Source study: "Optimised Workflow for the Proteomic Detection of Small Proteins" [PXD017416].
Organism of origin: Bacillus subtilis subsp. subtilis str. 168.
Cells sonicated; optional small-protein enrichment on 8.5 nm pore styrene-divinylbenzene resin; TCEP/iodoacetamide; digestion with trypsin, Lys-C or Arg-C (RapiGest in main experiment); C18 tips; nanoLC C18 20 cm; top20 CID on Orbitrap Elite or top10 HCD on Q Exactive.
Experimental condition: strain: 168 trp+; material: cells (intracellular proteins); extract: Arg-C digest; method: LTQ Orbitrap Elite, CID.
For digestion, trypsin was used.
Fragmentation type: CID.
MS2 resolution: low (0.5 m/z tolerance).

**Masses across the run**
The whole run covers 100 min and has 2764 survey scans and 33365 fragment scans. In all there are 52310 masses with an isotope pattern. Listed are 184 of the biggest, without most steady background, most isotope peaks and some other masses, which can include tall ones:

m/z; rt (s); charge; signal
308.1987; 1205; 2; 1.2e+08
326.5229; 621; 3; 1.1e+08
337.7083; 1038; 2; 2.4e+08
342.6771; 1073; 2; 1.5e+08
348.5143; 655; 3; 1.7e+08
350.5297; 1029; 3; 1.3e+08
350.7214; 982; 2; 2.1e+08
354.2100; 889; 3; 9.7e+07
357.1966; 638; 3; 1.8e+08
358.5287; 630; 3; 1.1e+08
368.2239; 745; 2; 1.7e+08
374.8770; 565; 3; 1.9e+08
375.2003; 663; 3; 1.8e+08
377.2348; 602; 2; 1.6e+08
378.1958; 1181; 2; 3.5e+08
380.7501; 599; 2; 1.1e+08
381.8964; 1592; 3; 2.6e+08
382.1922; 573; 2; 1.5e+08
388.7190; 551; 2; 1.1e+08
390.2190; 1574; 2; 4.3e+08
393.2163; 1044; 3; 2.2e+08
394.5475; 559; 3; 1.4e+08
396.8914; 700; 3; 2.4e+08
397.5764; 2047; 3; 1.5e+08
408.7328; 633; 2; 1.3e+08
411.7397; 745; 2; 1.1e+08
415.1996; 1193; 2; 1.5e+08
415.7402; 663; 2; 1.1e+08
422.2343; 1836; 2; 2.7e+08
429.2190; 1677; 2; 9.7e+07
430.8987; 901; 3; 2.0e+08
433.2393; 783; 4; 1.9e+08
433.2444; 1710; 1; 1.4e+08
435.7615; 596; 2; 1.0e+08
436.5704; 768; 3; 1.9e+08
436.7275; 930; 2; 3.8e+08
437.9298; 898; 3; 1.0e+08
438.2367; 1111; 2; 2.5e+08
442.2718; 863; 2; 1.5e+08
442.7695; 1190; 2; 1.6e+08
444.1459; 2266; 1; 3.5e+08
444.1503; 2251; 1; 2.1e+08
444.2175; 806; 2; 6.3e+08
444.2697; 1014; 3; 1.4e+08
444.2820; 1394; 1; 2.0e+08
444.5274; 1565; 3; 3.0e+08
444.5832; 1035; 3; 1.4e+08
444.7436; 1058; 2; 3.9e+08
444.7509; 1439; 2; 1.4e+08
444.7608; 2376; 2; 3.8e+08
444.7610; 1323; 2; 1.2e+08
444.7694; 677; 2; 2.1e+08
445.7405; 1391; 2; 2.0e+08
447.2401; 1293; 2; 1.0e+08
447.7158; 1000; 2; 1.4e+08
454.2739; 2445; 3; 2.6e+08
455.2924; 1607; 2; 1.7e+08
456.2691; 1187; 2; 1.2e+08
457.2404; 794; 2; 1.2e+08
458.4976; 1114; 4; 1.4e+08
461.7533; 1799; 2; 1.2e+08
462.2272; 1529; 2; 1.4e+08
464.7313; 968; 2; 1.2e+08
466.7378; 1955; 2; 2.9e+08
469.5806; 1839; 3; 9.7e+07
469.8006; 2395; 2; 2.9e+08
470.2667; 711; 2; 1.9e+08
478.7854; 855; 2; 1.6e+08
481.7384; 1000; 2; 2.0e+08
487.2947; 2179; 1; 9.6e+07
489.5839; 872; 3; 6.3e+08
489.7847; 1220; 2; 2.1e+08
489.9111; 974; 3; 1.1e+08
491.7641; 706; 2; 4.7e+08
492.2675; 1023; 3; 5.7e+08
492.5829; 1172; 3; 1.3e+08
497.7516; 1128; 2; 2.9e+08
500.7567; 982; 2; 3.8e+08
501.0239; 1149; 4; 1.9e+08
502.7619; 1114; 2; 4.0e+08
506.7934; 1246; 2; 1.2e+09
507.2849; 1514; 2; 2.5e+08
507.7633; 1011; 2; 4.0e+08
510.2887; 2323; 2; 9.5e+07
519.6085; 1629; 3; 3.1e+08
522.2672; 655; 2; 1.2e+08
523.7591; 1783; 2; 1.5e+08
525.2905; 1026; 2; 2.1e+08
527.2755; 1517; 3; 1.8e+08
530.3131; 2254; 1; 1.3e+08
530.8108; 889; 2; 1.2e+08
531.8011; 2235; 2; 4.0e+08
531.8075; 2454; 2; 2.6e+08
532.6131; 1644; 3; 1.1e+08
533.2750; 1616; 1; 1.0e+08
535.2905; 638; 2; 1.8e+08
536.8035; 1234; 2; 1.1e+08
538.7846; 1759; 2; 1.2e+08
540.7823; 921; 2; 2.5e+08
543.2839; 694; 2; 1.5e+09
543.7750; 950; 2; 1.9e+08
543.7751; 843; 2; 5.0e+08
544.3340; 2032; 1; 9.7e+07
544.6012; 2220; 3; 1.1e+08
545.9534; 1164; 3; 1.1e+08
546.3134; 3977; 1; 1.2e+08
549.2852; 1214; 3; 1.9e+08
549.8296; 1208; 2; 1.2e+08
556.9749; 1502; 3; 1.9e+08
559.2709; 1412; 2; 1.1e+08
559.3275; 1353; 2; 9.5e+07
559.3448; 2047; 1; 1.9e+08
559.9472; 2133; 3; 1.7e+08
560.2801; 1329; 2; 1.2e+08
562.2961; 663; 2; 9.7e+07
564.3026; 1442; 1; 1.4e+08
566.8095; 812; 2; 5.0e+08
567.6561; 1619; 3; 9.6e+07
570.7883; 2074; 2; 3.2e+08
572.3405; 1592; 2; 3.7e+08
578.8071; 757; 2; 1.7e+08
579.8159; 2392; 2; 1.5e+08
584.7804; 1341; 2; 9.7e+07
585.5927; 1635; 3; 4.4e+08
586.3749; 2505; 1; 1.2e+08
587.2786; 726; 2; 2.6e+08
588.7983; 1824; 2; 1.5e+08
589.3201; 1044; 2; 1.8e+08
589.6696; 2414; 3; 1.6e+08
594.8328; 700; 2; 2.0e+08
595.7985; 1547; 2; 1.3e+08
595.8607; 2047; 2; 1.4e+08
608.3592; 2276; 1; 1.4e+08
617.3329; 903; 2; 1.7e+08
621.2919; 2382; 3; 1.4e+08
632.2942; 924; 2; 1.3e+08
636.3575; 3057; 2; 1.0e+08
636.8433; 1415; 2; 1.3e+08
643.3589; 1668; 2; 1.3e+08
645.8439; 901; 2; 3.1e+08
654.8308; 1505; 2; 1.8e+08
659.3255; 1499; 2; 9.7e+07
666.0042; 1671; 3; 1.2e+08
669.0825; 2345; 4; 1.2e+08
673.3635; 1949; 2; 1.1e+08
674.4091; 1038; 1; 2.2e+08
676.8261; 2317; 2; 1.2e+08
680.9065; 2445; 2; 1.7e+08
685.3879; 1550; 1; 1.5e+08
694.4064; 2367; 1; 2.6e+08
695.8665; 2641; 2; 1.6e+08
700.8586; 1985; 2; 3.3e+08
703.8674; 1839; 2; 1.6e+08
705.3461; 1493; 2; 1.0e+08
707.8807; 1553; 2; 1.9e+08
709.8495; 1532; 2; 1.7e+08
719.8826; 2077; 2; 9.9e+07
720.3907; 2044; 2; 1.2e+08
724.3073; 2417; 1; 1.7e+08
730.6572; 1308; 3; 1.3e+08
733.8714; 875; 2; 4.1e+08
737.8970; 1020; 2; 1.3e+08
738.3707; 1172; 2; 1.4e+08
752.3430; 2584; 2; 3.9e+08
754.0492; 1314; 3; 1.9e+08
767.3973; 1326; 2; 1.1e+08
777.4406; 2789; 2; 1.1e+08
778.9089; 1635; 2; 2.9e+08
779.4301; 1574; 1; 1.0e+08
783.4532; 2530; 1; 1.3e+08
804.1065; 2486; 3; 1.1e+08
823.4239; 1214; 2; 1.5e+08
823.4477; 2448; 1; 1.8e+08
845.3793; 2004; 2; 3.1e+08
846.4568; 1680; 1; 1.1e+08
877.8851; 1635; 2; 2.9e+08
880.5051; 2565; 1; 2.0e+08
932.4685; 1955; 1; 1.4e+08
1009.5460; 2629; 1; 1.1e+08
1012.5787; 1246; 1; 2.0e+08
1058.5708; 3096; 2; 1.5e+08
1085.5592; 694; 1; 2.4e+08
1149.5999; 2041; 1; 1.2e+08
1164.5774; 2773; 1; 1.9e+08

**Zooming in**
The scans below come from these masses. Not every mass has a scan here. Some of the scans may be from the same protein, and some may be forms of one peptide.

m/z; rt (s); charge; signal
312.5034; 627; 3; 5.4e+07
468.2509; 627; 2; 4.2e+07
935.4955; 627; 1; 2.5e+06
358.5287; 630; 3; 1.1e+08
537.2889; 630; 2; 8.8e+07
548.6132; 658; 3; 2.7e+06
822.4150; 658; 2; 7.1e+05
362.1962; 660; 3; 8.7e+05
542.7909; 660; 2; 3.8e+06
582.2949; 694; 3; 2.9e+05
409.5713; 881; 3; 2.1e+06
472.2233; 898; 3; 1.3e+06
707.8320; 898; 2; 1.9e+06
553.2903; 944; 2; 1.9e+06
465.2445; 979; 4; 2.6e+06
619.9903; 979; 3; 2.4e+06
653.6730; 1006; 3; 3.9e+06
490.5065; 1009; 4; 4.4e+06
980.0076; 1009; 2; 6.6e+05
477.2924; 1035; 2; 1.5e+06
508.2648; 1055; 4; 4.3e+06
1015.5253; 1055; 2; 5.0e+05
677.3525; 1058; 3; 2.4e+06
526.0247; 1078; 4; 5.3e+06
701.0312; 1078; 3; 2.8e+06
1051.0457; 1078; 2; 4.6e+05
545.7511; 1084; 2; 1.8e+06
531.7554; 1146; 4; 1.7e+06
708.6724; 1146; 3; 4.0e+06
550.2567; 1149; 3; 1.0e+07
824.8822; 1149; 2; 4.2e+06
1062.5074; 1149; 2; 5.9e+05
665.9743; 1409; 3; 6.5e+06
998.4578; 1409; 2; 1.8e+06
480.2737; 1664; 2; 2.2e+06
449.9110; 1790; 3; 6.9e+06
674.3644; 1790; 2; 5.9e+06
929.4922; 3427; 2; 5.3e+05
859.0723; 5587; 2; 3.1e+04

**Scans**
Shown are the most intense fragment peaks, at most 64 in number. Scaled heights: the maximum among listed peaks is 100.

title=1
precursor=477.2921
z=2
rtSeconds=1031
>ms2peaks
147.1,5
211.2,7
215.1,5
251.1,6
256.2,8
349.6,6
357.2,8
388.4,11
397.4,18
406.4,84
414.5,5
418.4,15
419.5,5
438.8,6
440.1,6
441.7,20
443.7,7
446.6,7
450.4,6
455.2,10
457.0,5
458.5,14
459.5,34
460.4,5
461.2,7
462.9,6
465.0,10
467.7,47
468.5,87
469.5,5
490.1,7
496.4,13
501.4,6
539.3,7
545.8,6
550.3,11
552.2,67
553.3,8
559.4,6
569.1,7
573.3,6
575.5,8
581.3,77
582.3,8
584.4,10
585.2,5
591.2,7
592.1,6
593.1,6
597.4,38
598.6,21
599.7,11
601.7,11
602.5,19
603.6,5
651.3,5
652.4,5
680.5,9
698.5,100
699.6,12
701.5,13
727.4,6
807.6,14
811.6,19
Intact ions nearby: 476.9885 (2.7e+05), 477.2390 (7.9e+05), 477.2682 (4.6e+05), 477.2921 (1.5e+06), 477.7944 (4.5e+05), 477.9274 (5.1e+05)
Best match: AAITTVLHK, probability 99%
From: Elongation factor Tu (tuf, P33166)
Fragment matches:
  147.1 y1
  256.2 b3
  357.2 b4
  397.4 y3
  406.4 y7++
  468.5 precursor-H2O++
  496.4 y4
  539.3 b6-H2O
  597.4 y5
  680.5 y6-H2O
  698.5 y6
  699.6 y6 iso1
  807.6 b8
  811.6 y7

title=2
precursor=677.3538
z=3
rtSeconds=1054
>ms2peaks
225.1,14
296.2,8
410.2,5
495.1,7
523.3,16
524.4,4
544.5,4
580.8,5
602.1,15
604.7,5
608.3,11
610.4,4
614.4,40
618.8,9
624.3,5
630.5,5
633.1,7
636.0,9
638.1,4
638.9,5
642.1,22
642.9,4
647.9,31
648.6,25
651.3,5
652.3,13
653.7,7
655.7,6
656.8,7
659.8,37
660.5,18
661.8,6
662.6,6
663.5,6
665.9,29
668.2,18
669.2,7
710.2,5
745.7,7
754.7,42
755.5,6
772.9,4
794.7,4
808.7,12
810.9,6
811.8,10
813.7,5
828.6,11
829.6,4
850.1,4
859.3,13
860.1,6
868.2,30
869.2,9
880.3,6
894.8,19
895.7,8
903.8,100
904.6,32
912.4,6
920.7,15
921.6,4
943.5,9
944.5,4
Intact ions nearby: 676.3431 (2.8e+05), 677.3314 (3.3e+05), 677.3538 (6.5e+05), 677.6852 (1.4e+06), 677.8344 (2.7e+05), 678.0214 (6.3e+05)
Best match: SHANIGTIGHVDHGKTTLTA, probability 99%
From: Elongation factor Tu (tuf, P33166)
Fragment matches:
  225.1 b2
  296.2 b3
  410.2 b4
  523.3 b5
  524.4 b5 iso1
  544.5 b11++
  602.1 b12++
  614.4 b18+++
  618.8 y12++
  647.9 b19+++
  648.6 y19+++
  754.7 y15++
  828.6 y8
  829.6 y8 iso1
  868.2 y17++
  903.8 y18++
  920.7 b18++
  943.5 y9
  944.5 y9 iso1

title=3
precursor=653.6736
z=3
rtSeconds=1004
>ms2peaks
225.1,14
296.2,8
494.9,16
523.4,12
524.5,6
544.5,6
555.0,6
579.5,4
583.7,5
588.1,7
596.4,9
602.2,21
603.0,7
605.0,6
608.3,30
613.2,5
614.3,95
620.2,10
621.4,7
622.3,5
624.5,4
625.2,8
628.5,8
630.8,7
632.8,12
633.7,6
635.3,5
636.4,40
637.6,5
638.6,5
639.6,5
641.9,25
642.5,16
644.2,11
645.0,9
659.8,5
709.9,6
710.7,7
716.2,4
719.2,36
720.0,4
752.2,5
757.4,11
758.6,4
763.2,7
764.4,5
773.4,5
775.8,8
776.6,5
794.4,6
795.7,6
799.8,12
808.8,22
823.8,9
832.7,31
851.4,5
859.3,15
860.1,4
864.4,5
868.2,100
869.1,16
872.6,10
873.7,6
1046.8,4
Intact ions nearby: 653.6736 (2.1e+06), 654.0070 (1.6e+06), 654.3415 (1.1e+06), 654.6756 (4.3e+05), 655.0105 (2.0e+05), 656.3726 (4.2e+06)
Against scan 2, the neutral mass is about 71.04 Da lighter. The peaks in common include scan 2's b2, b3, b5, b11++ and b18+++. Shifted by that mass, divided by the ion's charge: that scan's y8 to 757.4 (y7 here), y9 to 872.6 (y8 here), y15++ to 719.2 (y14++ here), y17++ to 832.7 (y16++ here), y18++ to 868.2 (y17++ here).
Best match: SHANIGTIGHVDHGKTTLT, probability 99%
From: Elongation factor Tu (tuf, P33166)
Fragment matches:
  225.1 b2
  296.2 b3
  494.9 b10++
  523.4 b5
  544.5 b11++
  555.0 y10++
  602.2 b12++ or y6-H2O
  614.3 b18+++
  620.2 y6
  719.2 y14++
  757.4 y7
  775.8 y15++
  794.4 b8
  832.7 y16++
  851.4 b9
  868.2 y17++
  872.6 y8
  873.7 y8 iso1

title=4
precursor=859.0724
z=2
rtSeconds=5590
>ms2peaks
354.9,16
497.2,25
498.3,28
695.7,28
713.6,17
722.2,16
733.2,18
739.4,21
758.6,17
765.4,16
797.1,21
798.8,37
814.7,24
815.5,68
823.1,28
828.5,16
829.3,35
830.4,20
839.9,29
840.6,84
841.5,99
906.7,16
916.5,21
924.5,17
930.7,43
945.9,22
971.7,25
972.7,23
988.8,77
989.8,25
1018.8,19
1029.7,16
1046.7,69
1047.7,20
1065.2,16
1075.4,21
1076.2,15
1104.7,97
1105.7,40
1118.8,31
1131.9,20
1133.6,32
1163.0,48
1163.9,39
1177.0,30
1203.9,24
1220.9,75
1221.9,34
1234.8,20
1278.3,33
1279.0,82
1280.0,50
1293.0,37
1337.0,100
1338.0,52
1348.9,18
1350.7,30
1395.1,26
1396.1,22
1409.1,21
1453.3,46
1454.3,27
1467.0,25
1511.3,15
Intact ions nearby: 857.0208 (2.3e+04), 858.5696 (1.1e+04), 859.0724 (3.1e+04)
Best match: unassigned

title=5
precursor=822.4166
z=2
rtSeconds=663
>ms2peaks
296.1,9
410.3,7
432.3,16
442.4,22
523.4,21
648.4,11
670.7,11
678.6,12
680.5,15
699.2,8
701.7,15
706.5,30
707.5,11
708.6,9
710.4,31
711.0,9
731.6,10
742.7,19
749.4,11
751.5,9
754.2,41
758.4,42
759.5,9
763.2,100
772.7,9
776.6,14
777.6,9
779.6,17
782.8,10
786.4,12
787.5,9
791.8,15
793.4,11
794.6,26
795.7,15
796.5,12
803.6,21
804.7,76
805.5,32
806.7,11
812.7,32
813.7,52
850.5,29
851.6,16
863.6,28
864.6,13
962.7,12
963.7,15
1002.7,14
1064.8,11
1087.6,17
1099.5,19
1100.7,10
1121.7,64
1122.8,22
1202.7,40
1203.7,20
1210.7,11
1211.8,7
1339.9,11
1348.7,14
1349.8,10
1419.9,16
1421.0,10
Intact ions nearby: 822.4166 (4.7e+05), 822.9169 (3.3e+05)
Relative to scan 3, the neutral mass is about 315.18 Da lighter. Shared peaks include scan 3's b3, b5 and b8. Moved by the same mass, divided by the ion's charge: that scan's y7 to 442.4 (y4 here), y17++ to 710.4 (y14++ here).
Best match: SHANIGTIGHVDHGKT, probability 99%
From: Elongation factor Tu (tuf, P33166)
Fragment matches:
  296.1 b3
  410.3 b4
  442.4 y4
  523.4 b5
  710.4 y14++
  763.2 b15++
  776.6 b8-H2O or y7-NH3
  793.4 y7
  794.6 b8
  795.7 b8 iso1
  813.7 precursor-H2O++
  850.5 y8
  963.7 y9
  1064.8 y10
  1087.6 b11
  1121.7 y11
  1122.8 y11 iso1
  1202.7 b12
  1203.7 b12 iso1
  1348.7 y13
  1349.8 y13 iso1
  1419.9 y14
  1421.0 y14 iso1

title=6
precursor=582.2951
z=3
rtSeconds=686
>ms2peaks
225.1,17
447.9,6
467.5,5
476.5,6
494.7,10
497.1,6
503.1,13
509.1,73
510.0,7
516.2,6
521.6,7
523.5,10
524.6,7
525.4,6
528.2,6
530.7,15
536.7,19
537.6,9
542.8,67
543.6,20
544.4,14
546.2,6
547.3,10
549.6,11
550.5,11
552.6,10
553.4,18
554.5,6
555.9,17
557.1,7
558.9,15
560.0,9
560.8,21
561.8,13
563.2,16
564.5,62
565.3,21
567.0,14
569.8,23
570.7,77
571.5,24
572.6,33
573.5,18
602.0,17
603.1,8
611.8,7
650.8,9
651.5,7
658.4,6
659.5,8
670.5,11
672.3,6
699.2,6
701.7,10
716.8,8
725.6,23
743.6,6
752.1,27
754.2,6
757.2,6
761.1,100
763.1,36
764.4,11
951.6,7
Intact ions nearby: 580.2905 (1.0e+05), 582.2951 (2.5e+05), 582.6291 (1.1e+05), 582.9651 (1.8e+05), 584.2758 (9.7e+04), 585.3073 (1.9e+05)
Compared with scan 5, the neutral mass is about 101.04 Da heavier. Shared peaks include scan 5's b5 and b15++. Moved by the same mass, divided by the ion's charge: that scan's y8 to 951.6 (y9 here), y14++ to 761.1 (y15++ here).
Best match: SHANIGTIGHVDHGKTT, probability 99%
From: Elongation factor Tu (tuf, P33166)
Fragment matches:
  225.1 b2
  447.9 y8++
  476.5 y9++
  494.7 b10++
  509.1 b15+++
  523.5 b5
  542.8 b16+++
  553.4 y16+++
  563.2 b6-NH3
  602.0 b12++
  611.8 y12++
  658.4 y6
  670.5 b13++
  725.6 y14++
  757.2 y7
  761.1 y15++
  763.1 b15++
  951.6 y9

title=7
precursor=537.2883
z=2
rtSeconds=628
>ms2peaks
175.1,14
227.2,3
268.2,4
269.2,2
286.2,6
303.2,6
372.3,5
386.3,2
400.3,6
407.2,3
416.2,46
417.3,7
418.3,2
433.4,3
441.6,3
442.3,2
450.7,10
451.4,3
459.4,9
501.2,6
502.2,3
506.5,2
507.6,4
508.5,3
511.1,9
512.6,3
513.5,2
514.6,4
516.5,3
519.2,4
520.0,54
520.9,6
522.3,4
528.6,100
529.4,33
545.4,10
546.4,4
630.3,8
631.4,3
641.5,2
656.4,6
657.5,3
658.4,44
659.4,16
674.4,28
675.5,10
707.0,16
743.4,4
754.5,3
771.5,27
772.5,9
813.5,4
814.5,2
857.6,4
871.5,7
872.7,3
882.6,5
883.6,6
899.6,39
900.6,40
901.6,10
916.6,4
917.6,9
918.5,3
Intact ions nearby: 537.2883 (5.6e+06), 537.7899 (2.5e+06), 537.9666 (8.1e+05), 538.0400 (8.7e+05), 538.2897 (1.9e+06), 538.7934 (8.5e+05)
Best match: GVSREEIQR, probability 99%
From: Elongation factor Tu (tuf, P33166)
Fragment matches:
  175.1 y1
  286.2 y2-NH3
  303.2 y2
  400.3 b4
  416.2 y3
  417.3 y3 iso1
  459.4 y7++
  528.6 precursor-H2O++
  545.4 y4
  546.4 y4 iso1
  641.5 b6-NH3
  656.4 y5-H2O
  657.5 y5-H2O iso1
  658.4 b6
  659.4 b6 iso1
  674.4 y5
  675.5 y5 iso1
  743.4 a7
  754.5 b7-NH3
  771.5 b7
  772.5 b7 iso1
  813.5 y6-NH3
  814.5 y6-NH3 iso1
  871.5 a8
  882.6 b8-NH3
  899.6 b8
  900.6 y7-NH3
  901.6 y7-NH3 iso1
  917.6 y7
  918.5 y7 iso1

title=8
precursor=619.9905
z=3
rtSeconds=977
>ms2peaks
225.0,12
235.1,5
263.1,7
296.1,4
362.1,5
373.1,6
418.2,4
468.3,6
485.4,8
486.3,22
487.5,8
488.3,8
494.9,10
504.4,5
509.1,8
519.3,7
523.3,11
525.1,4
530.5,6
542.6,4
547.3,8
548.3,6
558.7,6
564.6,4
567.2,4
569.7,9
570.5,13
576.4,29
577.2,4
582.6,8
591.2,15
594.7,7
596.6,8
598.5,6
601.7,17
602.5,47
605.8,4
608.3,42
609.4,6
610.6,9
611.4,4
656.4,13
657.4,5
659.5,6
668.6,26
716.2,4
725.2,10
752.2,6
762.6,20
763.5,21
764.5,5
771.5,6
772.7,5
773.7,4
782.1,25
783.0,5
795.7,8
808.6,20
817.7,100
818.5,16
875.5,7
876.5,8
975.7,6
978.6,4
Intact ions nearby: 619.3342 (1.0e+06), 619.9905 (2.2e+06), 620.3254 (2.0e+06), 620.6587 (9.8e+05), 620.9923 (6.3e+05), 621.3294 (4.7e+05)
Relative to scan 3, this peptide measures about 101.05 Da lighter. The peaks in common include that scan's b2, b3, b5 and b10++. Shifted by that mass, divided by the ion's charge: scan 3's y6 to 519.3 (y5 here), y7 to 656.4 (y6 here), y8 to 771.5 (y7 here), y10++ to 504.4 (y9++ here), y14++ to 668.6 (y13++ here).
Best match: SHANIGTIGHVDHGKTTL, probability 99%
From: Elongation factor Tu (tuf, P33166)
Fragment matches:
  225.0 b2
  296.1 b3
  494.9 b10++
  504.4 y9++
  509.1 b15+++
  519.3 y5
  523.3 b5
  576.4 b17+++
  591.2 y17+++
  601.7 b12++
  656.4 y6
  657.4 y6 iso1
  668.6 y13++
  725.2 y14++
  771.5 y7
  782.1 y15++
  808.6 y16-H2O++
  817.7 y16++

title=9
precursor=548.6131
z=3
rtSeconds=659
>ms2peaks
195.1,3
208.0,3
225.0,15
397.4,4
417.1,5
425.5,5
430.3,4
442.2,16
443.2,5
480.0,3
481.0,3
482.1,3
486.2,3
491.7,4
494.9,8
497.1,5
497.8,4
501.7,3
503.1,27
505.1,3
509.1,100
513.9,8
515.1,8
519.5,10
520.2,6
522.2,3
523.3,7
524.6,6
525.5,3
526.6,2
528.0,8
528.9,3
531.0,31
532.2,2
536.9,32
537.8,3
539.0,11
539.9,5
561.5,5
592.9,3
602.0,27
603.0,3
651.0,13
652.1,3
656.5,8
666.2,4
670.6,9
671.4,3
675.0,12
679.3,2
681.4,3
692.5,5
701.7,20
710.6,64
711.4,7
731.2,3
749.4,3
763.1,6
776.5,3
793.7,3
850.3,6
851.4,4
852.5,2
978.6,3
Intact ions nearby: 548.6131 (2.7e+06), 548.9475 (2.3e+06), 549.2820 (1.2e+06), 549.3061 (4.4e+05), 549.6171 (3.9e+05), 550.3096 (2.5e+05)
The same neutral mass as scan 5, at another charge and at about the same time. Recurring here: that scan's b5, b15++, y4, y8 and y14++.
Best match: SHANIGTIGHVDHGKT, probability 99%
From: Elongation factor Tu (tuf, P33166)
Fragment matches:
  225.0 b2
  442.2 y4
  443.2 y4 iso1
  494.9 b10++
  509.1 b15+++
  523.3 b5
  561.5 y11++
  602.0 b12++
  656.5 y6
  670.6 b13++
  675.0 y13++
  681.4 b7
  701.7 y14-H2O++ or y14-NH3++
  710.6 y14++
  763.1 b15++
  850.3 y8

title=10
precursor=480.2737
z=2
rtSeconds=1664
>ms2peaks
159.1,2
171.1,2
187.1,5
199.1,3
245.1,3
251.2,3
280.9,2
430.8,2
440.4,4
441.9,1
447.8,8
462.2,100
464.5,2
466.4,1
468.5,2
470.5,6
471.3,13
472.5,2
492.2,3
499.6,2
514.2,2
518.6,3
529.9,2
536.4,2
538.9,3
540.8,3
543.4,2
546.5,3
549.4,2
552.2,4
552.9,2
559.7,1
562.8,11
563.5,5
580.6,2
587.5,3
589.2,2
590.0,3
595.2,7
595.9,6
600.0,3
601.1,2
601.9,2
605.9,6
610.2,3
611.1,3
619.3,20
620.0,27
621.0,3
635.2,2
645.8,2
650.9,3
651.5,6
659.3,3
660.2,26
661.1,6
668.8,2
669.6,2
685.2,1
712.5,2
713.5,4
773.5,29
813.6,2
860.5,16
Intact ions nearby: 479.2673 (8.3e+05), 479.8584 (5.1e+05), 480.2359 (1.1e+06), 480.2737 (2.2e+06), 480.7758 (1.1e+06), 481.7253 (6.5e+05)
Best match: VSGEDLVIK, probability 99%
From: RNA-binding protein YlxQ (rulQ, P32729)
Fragment matches:
  159.1 a2
  187.1 b2
  471.3 precursor-H2O++
  587.5 y5
  773.5 y7
  813.6 b8
  860.5 y8

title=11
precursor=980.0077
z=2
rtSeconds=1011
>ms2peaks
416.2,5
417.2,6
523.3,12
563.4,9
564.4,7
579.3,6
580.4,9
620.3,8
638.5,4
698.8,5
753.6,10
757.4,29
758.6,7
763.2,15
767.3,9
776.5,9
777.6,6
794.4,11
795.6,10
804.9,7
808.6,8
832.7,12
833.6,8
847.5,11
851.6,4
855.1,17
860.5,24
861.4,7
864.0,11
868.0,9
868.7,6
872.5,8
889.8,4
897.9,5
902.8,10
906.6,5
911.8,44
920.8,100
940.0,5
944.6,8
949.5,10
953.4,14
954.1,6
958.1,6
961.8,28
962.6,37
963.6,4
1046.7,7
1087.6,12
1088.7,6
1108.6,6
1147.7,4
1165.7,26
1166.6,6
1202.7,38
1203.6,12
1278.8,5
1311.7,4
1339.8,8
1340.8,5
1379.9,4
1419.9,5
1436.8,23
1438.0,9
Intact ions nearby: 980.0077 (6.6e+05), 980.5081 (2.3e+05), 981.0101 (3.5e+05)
Same neutral mass as scan 3, in a different charge state and at about the same time. Shared peaks include that scan's b5, b8, b9, y6, y7, y8, y16++ and y17++.
Best match: SHANIGTIGHVDHGKTTLT, probability 99%
From: Elongation factor Tu (tuf, P33166)
Fragment matches:
  417.2 y4-H2O
  523.3 b5
  563.4 y5
  580.4 b6
  620.3 y6
  757.4 y7
  758.6 y7 iso1
  763.2 b15++
  776.5 b8-H2O
  794.4 b8
  832.7 y16++
  851.6 b9
  864.0 b17++
  868.0 y17++
  872.5 y8
  920.8 b18++
  1087.6 b11
  1088.7 b11 iso1
  1108.6 y10
  1147.7 y11-H2O
  1165.7 y11
  1166.6 y11 iso1
  1202.7 b12
  1203.6 b12 iso1
  1278.8 y12
  1311.7 a13
  1339.8 b13
  1340.8 b13 iso1
  1379.9 y13
  1436.8 y14
  1438.0 y14 iso1

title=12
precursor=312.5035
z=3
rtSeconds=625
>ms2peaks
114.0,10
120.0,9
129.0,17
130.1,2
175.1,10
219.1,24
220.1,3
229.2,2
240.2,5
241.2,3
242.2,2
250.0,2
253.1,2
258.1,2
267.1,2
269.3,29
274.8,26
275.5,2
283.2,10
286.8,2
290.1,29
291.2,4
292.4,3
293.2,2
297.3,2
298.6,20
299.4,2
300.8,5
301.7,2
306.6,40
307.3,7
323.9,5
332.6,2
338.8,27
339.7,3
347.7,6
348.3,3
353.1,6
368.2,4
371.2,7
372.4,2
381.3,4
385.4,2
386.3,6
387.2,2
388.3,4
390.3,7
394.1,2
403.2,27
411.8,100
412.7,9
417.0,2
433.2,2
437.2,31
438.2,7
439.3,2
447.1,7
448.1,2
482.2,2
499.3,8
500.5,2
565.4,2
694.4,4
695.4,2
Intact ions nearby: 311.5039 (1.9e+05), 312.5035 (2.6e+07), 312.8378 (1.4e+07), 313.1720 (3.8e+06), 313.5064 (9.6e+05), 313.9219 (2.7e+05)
Best match: [+42.0106]-AKEKFDR, probability 99%
From: Elongation factor Tu (tuf, P33166)
Fragment matches:
  114.0 b1
  120.0 immonium F
  175.1 y1
  219.1 y3++
  283.2 y4++
  290.1 y2
  306.6 precursor-H2O+++
  338.8 y5-H2O++
  347.7 y5++
  371.2 b3
  381.3 b6++
  411.8 y6++
  437.2 y3
  438.2 y3 iso1
  499.3 b4
  500.5 b4 iso1
  565.4 y4
  694.4 y5
  695.4 y5 iso1

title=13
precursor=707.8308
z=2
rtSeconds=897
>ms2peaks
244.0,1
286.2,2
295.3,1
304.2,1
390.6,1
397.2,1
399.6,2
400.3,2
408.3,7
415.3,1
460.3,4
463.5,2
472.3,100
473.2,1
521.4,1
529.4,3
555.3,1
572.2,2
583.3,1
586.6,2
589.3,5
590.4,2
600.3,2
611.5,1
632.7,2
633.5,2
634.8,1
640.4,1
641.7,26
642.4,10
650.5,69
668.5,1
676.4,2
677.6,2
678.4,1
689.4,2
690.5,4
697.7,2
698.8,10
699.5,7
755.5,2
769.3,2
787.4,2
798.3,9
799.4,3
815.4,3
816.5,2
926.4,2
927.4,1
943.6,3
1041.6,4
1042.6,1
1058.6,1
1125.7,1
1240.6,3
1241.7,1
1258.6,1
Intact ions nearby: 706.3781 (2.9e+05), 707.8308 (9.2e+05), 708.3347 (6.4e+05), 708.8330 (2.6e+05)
Best match: DQIDGAPEERER, probability 99%
From: Elongation factor Tu (tuf, P33166)
Fragment matches:
  408.3 y6++
  460.3 y3
  472.3 y8++ or b4
  589.3 y4
  590.4 y4 iso1
  600.3 b6
  650.5 y11++
  698.8 precursor-H2O++
  798.3 a8 or y6-NH3
  815.4 y6
  816.5 y6 iso1
  926.4 y8-NH3
  927.4 y8-NH3 iso1
  943.6 y8
  1041.6 y9-NH3
  1042.6 y9-NH3 iso1
  1240.6 b11
  1241.7 b11 iso1

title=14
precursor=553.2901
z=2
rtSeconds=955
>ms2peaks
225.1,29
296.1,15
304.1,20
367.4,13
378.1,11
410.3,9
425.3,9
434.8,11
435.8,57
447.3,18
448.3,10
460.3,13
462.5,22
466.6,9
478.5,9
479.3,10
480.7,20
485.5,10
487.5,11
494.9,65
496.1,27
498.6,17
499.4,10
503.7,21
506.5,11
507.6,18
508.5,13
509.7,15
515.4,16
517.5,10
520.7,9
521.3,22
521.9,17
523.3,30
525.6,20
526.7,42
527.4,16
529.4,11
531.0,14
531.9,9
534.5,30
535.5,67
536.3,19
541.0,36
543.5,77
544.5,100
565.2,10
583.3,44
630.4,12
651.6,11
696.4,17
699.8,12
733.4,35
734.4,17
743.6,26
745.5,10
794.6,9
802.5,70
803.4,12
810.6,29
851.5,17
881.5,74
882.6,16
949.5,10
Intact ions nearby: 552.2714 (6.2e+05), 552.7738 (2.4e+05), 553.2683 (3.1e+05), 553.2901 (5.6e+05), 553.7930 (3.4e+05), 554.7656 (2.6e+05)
Relative to scan 9, this peptide measures about 538.25 Da lighter. Shared peaks include scan 9's b2, b5 and b10++.
Best match: SHANIGTIGHV, probability 99%
From: Elongation factor Tu (tuf, P33166)
Fragment matches:
  225.1 b2
  296.1 b3
  410.3 b4
  425.3 y4
  494.9 b10++
  523.3 b5
  544.5 precursor-H2O++
  583.3 y6
  696.4 y7
  810.6 y8
  851.5 b9
  881.5 y9
  882.6 y9 iso1

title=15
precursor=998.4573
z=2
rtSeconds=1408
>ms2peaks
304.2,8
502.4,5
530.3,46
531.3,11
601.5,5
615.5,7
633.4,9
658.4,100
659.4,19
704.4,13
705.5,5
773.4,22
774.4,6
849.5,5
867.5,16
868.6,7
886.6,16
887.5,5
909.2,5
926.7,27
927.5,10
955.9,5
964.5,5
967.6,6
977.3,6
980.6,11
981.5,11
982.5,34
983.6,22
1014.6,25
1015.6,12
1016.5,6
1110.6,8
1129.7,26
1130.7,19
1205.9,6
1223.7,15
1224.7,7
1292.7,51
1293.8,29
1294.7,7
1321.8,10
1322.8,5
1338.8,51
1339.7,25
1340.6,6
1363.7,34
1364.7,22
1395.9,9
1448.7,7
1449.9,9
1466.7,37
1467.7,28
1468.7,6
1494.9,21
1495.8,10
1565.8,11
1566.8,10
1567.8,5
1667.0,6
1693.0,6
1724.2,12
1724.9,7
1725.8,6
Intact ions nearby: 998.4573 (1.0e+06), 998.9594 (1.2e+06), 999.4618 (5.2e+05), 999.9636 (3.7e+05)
Best match: SGKGTAMAYDQIDGAPEER, probability 99%
From: Elongation factor Tu (tuf, P33166)
Fragment matches:
  304.2 y2
  502.4 b6
  530.3 y4
  531.3 y4 iso1
  601.5 y5
  615.5 b7-H2O
  633.4 b7
  658.4 y6
  659.4 y6 iso1
  704.4 b8
  705.5 b8 iso1
  773.4 y7
  774.4 y7 iso1
  849.5 b9-H2O
  867.5 b9
  886.6 y8
  887.5 y8 iso1
  926.7 y17++
  964.5 b10-H2O
  982.5 b10
  983.6 b10 iso1
  1014.6 y9
  1015.6 y9 iso1
  1110.6 b11
  1129.7 y10
  1130.7 y10 iso1
  1223.7 b12
  1224.7 b12 iso1
  1292.7 y11
  1293.8 y11 iso1
  1321.8 b13-NH3
  1322.8 b13-NH3 iso1
  1338.8 b13
  1339.7 b13 iso1
  1363.7 y12
  1364.7 y12 iso1
  1395.9 b14
  1448.7 b15-H2O
  1466.7 b15
  1467.7 b15 iso1
  1494.9 y13
  1495.8 y13 iso1
  1565.8 y14
  1566.8 y14 iso1
  1667.0 y15
  1693.0 b17

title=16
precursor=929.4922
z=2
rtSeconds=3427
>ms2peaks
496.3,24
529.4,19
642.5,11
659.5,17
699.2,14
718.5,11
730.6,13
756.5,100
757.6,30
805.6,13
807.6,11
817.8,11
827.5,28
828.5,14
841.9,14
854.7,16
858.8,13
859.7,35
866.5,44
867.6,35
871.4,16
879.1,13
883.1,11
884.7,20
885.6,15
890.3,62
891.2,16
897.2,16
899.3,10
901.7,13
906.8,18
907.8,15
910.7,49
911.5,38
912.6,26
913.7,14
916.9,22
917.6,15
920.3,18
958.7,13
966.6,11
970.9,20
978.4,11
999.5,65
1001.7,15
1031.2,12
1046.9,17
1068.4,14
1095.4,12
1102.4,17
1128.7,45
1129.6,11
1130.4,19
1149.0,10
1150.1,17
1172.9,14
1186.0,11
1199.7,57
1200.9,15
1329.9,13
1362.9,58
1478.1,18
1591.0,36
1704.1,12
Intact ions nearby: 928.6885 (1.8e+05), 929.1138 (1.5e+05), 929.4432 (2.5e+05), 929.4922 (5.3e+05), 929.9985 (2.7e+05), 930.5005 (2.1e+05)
Best match: [+26.0157]-KLLDYAEAGDNIGALLR, probability 85%
From: Elongation factor Tu (tuf, P33166)
Fragment matches:
  496.3 b4
  529.4 y5
  642.5 y6
  659.5 b5
  730.6 b6
  756.5 y7
  757.6 y7 iso1
  859.7 b7
  871.4 y8
  999.5 y10
  1102.4 b10
  1128.7 y11
  1129.6 y11 iso1
  1199.7 y12
  1200.9 y12 iso1
  1329.9 b12
  1362.9 y13
  1478.1 y14
  1591.0 y15
  1704.1 y16

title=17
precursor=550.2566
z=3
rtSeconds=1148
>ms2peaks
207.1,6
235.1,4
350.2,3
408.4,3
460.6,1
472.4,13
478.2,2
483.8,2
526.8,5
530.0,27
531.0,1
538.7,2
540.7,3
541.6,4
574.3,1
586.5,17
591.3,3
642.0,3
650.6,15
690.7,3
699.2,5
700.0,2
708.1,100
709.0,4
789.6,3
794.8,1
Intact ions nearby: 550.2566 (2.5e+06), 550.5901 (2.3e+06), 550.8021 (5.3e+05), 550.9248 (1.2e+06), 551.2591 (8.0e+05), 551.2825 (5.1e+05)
Best match: AYDQIDGAPEERER, probability 99%
From: Elongation factor Tu (tuf, P33166)
Fragment matches:
  207.1 a2
  235.1 b2
  350.2 b3
  408.4 y6++
  472.4 y8++
  478.2 b4
  530.0 y9++
  586.5 y10++ or b11-H2O++
  591.3 b5
  650.6 y11++
  708.1 y12++
  789.6 y13++

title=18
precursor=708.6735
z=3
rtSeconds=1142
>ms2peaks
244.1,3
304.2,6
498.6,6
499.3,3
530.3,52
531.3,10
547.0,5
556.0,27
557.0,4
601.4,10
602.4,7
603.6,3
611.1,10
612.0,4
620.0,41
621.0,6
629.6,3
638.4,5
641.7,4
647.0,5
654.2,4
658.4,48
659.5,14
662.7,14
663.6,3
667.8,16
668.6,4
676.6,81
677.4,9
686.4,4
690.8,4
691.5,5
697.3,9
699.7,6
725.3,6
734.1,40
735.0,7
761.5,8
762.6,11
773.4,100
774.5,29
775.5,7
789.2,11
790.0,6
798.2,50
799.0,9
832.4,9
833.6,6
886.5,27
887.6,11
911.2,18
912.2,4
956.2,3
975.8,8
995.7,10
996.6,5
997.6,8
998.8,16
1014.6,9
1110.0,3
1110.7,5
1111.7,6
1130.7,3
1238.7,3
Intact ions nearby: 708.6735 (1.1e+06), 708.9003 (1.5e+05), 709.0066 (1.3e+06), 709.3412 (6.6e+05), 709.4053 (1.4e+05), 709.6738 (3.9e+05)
Against scan 15, the neutral mass is about 128.10 Da heavier. The peaks in common include scan 15's y2, y4, y5, y6, y7, y8 and y9. Moved by the same mass: that scan's b7 to 761.5 (b8 here), b8 to 832.4 (b9 here), b9 to 995.7 (b10 here), b10 to 1110.7 (b11 here), b11 to 1238.7 (b12 here).
Best match: KSGKGTAMAYDQIDGAPEER, probability 99%
From: Elongation factor Tu (tuf, P33166)
Fragment matches:
  304.2 y2
  530.3 y4
  531.3 y4 iso1
  556.0 b11++
  601.4 y5
  611.1 b12-H2O++
  620.0 b12++
  647.0 y11++
  658.4 y6
  659.5 y6 iso1
  667.8 b13-H2O++ or b13-NH3++
  676.6 b13++
  734.1 b14++
  761.5 b8
  762.6 b15++
  773.4 y7
  774.5 y7 iso1
  789.2 b16-H2O++
  798.2 b16++
  832.4 b9
  833.6 b9 iso1
  886.5 y8
  887.6 y8 iso1
  911.2 b18++
  975.8 b19++
  995.7 b10
  997.6 y9-NH3
  998.8 y19++
  1014.6 y9
  1110.7 b11
  1238.7 b12

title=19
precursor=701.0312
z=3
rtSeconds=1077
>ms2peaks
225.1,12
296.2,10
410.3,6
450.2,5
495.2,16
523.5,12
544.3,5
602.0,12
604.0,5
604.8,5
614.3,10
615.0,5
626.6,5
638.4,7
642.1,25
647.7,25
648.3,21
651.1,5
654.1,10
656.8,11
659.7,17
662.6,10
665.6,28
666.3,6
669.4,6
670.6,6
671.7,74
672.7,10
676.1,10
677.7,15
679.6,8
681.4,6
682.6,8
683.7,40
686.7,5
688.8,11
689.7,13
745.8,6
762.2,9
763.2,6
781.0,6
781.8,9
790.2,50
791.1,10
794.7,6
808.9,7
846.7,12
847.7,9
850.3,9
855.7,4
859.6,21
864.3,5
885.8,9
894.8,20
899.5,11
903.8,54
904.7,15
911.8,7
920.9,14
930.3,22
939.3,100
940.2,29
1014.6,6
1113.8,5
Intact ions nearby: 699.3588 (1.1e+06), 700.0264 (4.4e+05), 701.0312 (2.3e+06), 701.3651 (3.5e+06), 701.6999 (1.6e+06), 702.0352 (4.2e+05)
Against scan 2, this peptide measures about 71.03 Da heavier. Recurring here: that scan's b2, b3, b4, b11++, b12++, b18++ and b18+++. Moved by the same mass, divided by the ion's charge: that scan's b19+++ to 671.7 (b20+++ here), y8 to 899.5 (y9 here), y9 to 1014.6 (y10 here), y15++ to 790.2 (y16++ here), y17++ to 903.8 (y18++ here).
Best match: SHANIGTIGHVDHGKTTLTAA, probability 99%
From: Elongation factor Tu (tuf, P33166)
Fragment matches:
  225.1 b2
  296.2 b3
  410.3 b4
  450.2 y9++
  495.2 b10++ or a5
  544.3 b11++
  602.0 b12++
  614.3 b18+++
  671.7 b20+++
  681.4 b7
  781.0 y16-H2O++
  790.2 y16++
  846.7 y17++
  899.5 y9
  903.8 y18++
  920.9 b18++
  939.3 y19++
  1014.6 y10

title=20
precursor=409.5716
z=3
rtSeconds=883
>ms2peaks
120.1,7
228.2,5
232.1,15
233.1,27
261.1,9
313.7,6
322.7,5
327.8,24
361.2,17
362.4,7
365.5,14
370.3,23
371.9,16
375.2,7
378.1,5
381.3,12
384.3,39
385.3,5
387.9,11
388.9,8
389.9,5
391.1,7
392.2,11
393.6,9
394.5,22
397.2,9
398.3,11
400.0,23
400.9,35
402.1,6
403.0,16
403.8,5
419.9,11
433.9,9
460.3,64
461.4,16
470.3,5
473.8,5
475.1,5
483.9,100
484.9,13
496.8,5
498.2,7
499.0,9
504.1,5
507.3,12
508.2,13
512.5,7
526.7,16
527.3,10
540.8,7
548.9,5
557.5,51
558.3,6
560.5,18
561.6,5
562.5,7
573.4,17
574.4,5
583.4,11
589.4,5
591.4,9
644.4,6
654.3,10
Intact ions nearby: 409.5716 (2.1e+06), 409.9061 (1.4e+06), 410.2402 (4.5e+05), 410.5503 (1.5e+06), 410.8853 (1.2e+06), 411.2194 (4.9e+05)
Best match: LFKGHAIVEGR, probability 99%
From: Argininosuccinate synthase (argG, O34347)
Fragment matches:
  120.1 immonium F
  232.1 y2
  233.1 a2
  261.1 b2
  322.7 y6++
  327.8 b6++
  361.2 y3
  384.3 b7++
  419.9 y8++
  433.9 b8++
  460.3 y4
  461.4 y4 iso1
  483.9 y9++
  557.5 y10++
  573.4 y5
  574.4 y5 iso1
  583.4 b5
  644.4 y6
  654.3 b6

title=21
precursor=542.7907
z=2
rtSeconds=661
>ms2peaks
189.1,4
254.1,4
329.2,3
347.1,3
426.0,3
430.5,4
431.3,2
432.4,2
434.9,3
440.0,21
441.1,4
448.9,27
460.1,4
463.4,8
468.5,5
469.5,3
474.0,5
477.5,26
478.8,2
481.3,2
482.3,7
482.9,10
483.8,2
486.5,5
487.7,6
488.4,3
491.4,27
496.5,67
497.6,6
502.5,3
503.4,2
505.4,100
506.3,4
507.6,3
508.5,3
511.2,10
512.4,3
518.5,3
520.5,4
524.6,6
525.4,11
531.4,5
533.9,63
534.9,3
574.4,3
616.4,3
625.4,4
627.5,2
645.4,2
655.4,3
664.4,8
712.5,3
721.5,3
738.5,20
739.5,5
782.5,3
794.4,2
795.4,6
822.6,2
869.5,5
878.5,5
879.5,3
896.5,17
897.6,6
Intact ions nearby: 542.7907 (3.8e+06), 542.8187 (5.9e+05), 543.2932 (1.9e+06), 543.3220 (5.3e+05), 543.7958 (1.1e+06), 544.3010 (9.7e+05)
Best match: SKSHANIGTIG, probability 99%
From: Elongation factor Tu (tuf, P33166)
Fragment matches:
  189.1 y2
  329.2 y4-H2O
  347.1 y4
  448.9 b9++
  496.5 b10-H2O++
  505.4 b10++
  511.2 b5
  512.4 b5 iso1
  533.9 precursor-H2O++
  574.4 y6
  625.4 b6
  627.5 y7-H2O
  645.4 y7
  738.5 b7
  739.5 b7 iso1
  782.5 y8
  795.4 b8
  869.5 y9
  878.5 b9-H2O
  896.5 b9
  897.6 b9 iso1

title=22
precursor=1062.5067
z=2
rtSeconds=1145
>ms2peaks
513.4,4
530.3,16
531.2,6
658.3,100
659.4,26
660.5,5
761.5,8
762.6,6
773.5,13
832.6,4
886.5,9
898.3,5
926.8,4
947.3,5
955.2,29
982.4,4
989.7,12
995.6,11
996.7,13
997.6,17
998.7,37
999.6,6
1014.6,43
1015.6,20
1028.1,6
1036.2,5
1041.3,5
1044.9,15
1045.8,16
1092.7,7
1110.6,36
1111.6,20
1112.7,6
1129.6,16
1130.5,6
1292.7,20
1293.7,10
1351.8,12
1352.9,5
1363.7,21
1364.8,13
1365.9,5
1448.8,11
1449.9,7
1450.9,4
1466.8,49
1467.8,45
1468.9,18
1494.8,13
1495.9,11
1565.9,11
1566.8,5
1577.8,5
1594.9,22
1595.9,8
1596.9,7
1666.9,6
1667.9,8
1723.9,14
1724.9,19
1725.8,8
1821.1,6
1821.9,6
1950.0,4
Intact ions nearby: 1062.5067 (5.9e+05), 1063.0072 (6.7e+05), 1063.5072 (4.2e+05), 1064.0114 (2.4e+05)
The same neutral mass as scan 18, in a different charge state and at about the same time. The peaks in common include that scan's b10, b11, y4, y6, y7, y8, y9 and y19++.
Best match: KSGKGTAMAYDQIDGAPEER, probability 99%
From: Elongation factor Tu (tuf, P33166)
Fragment matches:
  513.4 y4-NH3
  530.3 y4
  531.2 y4 iso1
  658.3 y6
  659.4 y6 iso1
  761.5 b8
  773.5 y7
  832.6 b9
  886.5 y8
  926.8 y17++
  955.2 y18++
  989.7 y19-H2O++
  995.6 b10
  997.6 y9-NH3
  998.7 y19++
  1014.6 y9
  1015.6 y9 iso1
  1092.7 b11-H2O
  1110.6 b11
  1129.6 y10
  1130.5 y10 iso1
  1292.7 y11
  1293.7 y11 iso1
  1351.8 b13
  1352.9 b13 iso1
  1363.7 y12
  1364.8 y12 iso1
  1448.8 b14-H2O
  1466.8 b14
  1467.8 b14 iso1
  1494.8 y13
  1495.9 y13 iso1
  1565.9 y14
  1577.8 b16-NH3
  1594.9 b16
  1595.9 b16 iso1
  1666.9 y15
  1667.9 y15 iso1
  1723.9 y16
  1724.9 y16 iso1
  1821.1 b18
  1821.9 b18 iso1
  1950.0 b19

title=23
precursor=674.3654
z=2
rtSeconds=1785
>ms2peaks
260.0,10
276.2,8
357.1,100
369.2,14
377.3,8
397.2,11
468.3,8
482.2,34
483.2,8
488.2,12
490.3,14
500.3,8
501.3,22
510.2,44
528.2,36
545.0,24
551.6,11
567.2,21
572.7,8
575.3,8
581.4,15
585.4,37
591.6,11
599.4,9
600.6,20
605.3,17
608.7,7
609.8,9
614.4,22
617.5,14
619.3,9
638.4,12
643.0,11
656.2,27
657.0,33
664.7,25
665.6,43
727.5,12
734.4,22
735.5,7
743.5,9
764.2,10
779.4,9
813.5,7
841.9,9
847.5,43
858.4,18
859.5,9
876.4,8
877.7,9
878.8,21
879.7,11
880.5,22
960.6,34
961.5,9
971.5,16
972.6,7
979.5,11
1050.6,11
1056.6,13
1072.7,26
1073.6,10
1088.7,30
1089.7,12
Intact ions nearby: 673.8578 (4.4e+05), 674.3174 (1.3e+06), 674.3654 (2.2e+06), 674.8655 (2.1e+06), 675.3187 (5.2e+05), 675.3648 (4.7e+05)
Best match: VVVAVTDQGFANK, probability 90%
From: RNA-binding protein YlxQ (rulQ, P32729)
Fragment matches:
  369.2 b4
  468.3 b5
  490.3 y9++
  575.3 y11++
  665.6 precursor-H2O++
  779.4 y7
  880.5 y8
  979.5 y9
  1050.6 y10

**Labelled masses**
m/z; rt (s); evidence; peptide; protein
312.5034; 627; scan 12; [+42.0106]-AKEKFDR; tuf
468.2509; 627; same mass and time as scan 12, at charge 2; [+42.0106]-AKEKFDR; tuf
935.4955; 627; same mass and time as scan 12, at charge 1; [+42.0106]-AKEKFDR; tuf
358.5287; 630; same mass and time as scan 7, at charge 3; GVSREEIQR; tuf
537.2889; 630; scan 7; GVSREEIQR; tuf
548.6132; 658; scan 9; SHANIGTIGHVDHGKT; tuf
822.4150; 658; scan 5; SHANIGTIGHVDHGKT; tuf
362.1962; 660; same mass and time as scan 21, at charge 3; SKSHANIGTIG; tuf
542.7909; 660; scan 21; SKSHANIGTIG; tuf
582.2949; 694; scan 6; SHANIGTIGHVDHGKTT; tuf
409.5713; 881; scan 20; LFKGHAIVEGR; argG
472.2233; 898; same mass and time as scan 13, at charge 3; DQIDGAPEERER; tuf
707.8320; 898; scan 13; DQIDGAPEERER; tuf
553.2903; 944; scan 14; SHANIGTIGHV; tuf
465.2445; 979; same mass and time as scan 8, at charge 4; SHANIGTIGHVDHGKTTL; tuf
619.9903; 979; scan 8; SHANIGTIGHVDHGKTTL; tuf
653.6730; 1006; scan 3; SHANIGTIGHVDHGKTTLT; tuf
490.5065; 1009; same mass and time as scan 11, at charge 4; SHANIGTIGHVDHGKTTLT; tuf
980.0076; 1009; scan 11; SHANIGTIGHVDHGKTTLT; tuf
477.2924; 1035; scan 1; AAITTVLHK; tuf
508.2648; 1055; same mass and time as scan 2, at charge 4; SHANIGTIGHVDHGKTTLTA; tuf
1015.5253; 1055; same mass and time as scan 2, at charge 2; SHANIGTIGHVDHGKTTLTA; tuf
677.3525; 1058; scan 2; SHANIGTIGHVDHGKTTLTA; tuf
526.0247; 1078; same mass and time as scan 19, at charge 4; SHANIGTIGHVDHGKTTLTAA; tuf
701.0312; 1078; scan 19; SHANIGTIGHVDHGKTTLTAA; tuf
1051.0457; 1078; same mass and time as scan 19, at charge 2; SHANIGTIGHVDHGKTTLTAA; tuf
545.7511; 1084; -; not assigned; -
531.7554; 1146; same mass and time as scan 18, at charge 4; KSGKGTAMAYDQIDGAPEER; tuf
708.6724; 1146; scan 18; KSGKGTAMAYDQIDGAPEER; tuf
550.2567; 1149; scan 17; AYDQIDGAPEERER; tuf
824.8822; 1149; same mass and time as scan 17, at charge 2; AYDQIDGAPEERER; tuf
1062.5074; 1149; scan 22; KSGKGTAMAYDQIDGAPEER; tuf
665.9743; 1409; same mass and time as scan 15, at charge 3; SGKGTAMAYDQIDGAPEER; tuf
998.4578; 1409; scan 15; SGKGTAMAYDQIDGAPEER; tuf
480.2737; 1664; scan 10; VSGEDLVIK; rulQ
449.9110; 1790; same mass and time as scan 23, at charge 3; VVVAVTDQGFANK; rulQ
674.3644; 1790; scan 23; VVVAVTDQGFANK; rulQ
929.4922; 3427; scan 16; [+26.0157]-KLLDYAEAGDNIGALLR; tuf
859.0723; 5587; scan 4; not assigned; -

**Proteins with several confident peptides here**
- Scans 1, 2, 3, 5, 6, 7, 8, 9, 11, 12, 13, 14, 15, 16, 17, 18, 19, 21 and 22: 16 peptides of Elongation factor Tu (tuf, P33166). These scans cover residues 2-60 and 266-291 of its 396 residues.
- Scans 10 and 23: 2 peptides of RNA-binding protein YlxQ (rulQ, P32729). These scans cover residues 20-28 and 82-94 of its 100 residues.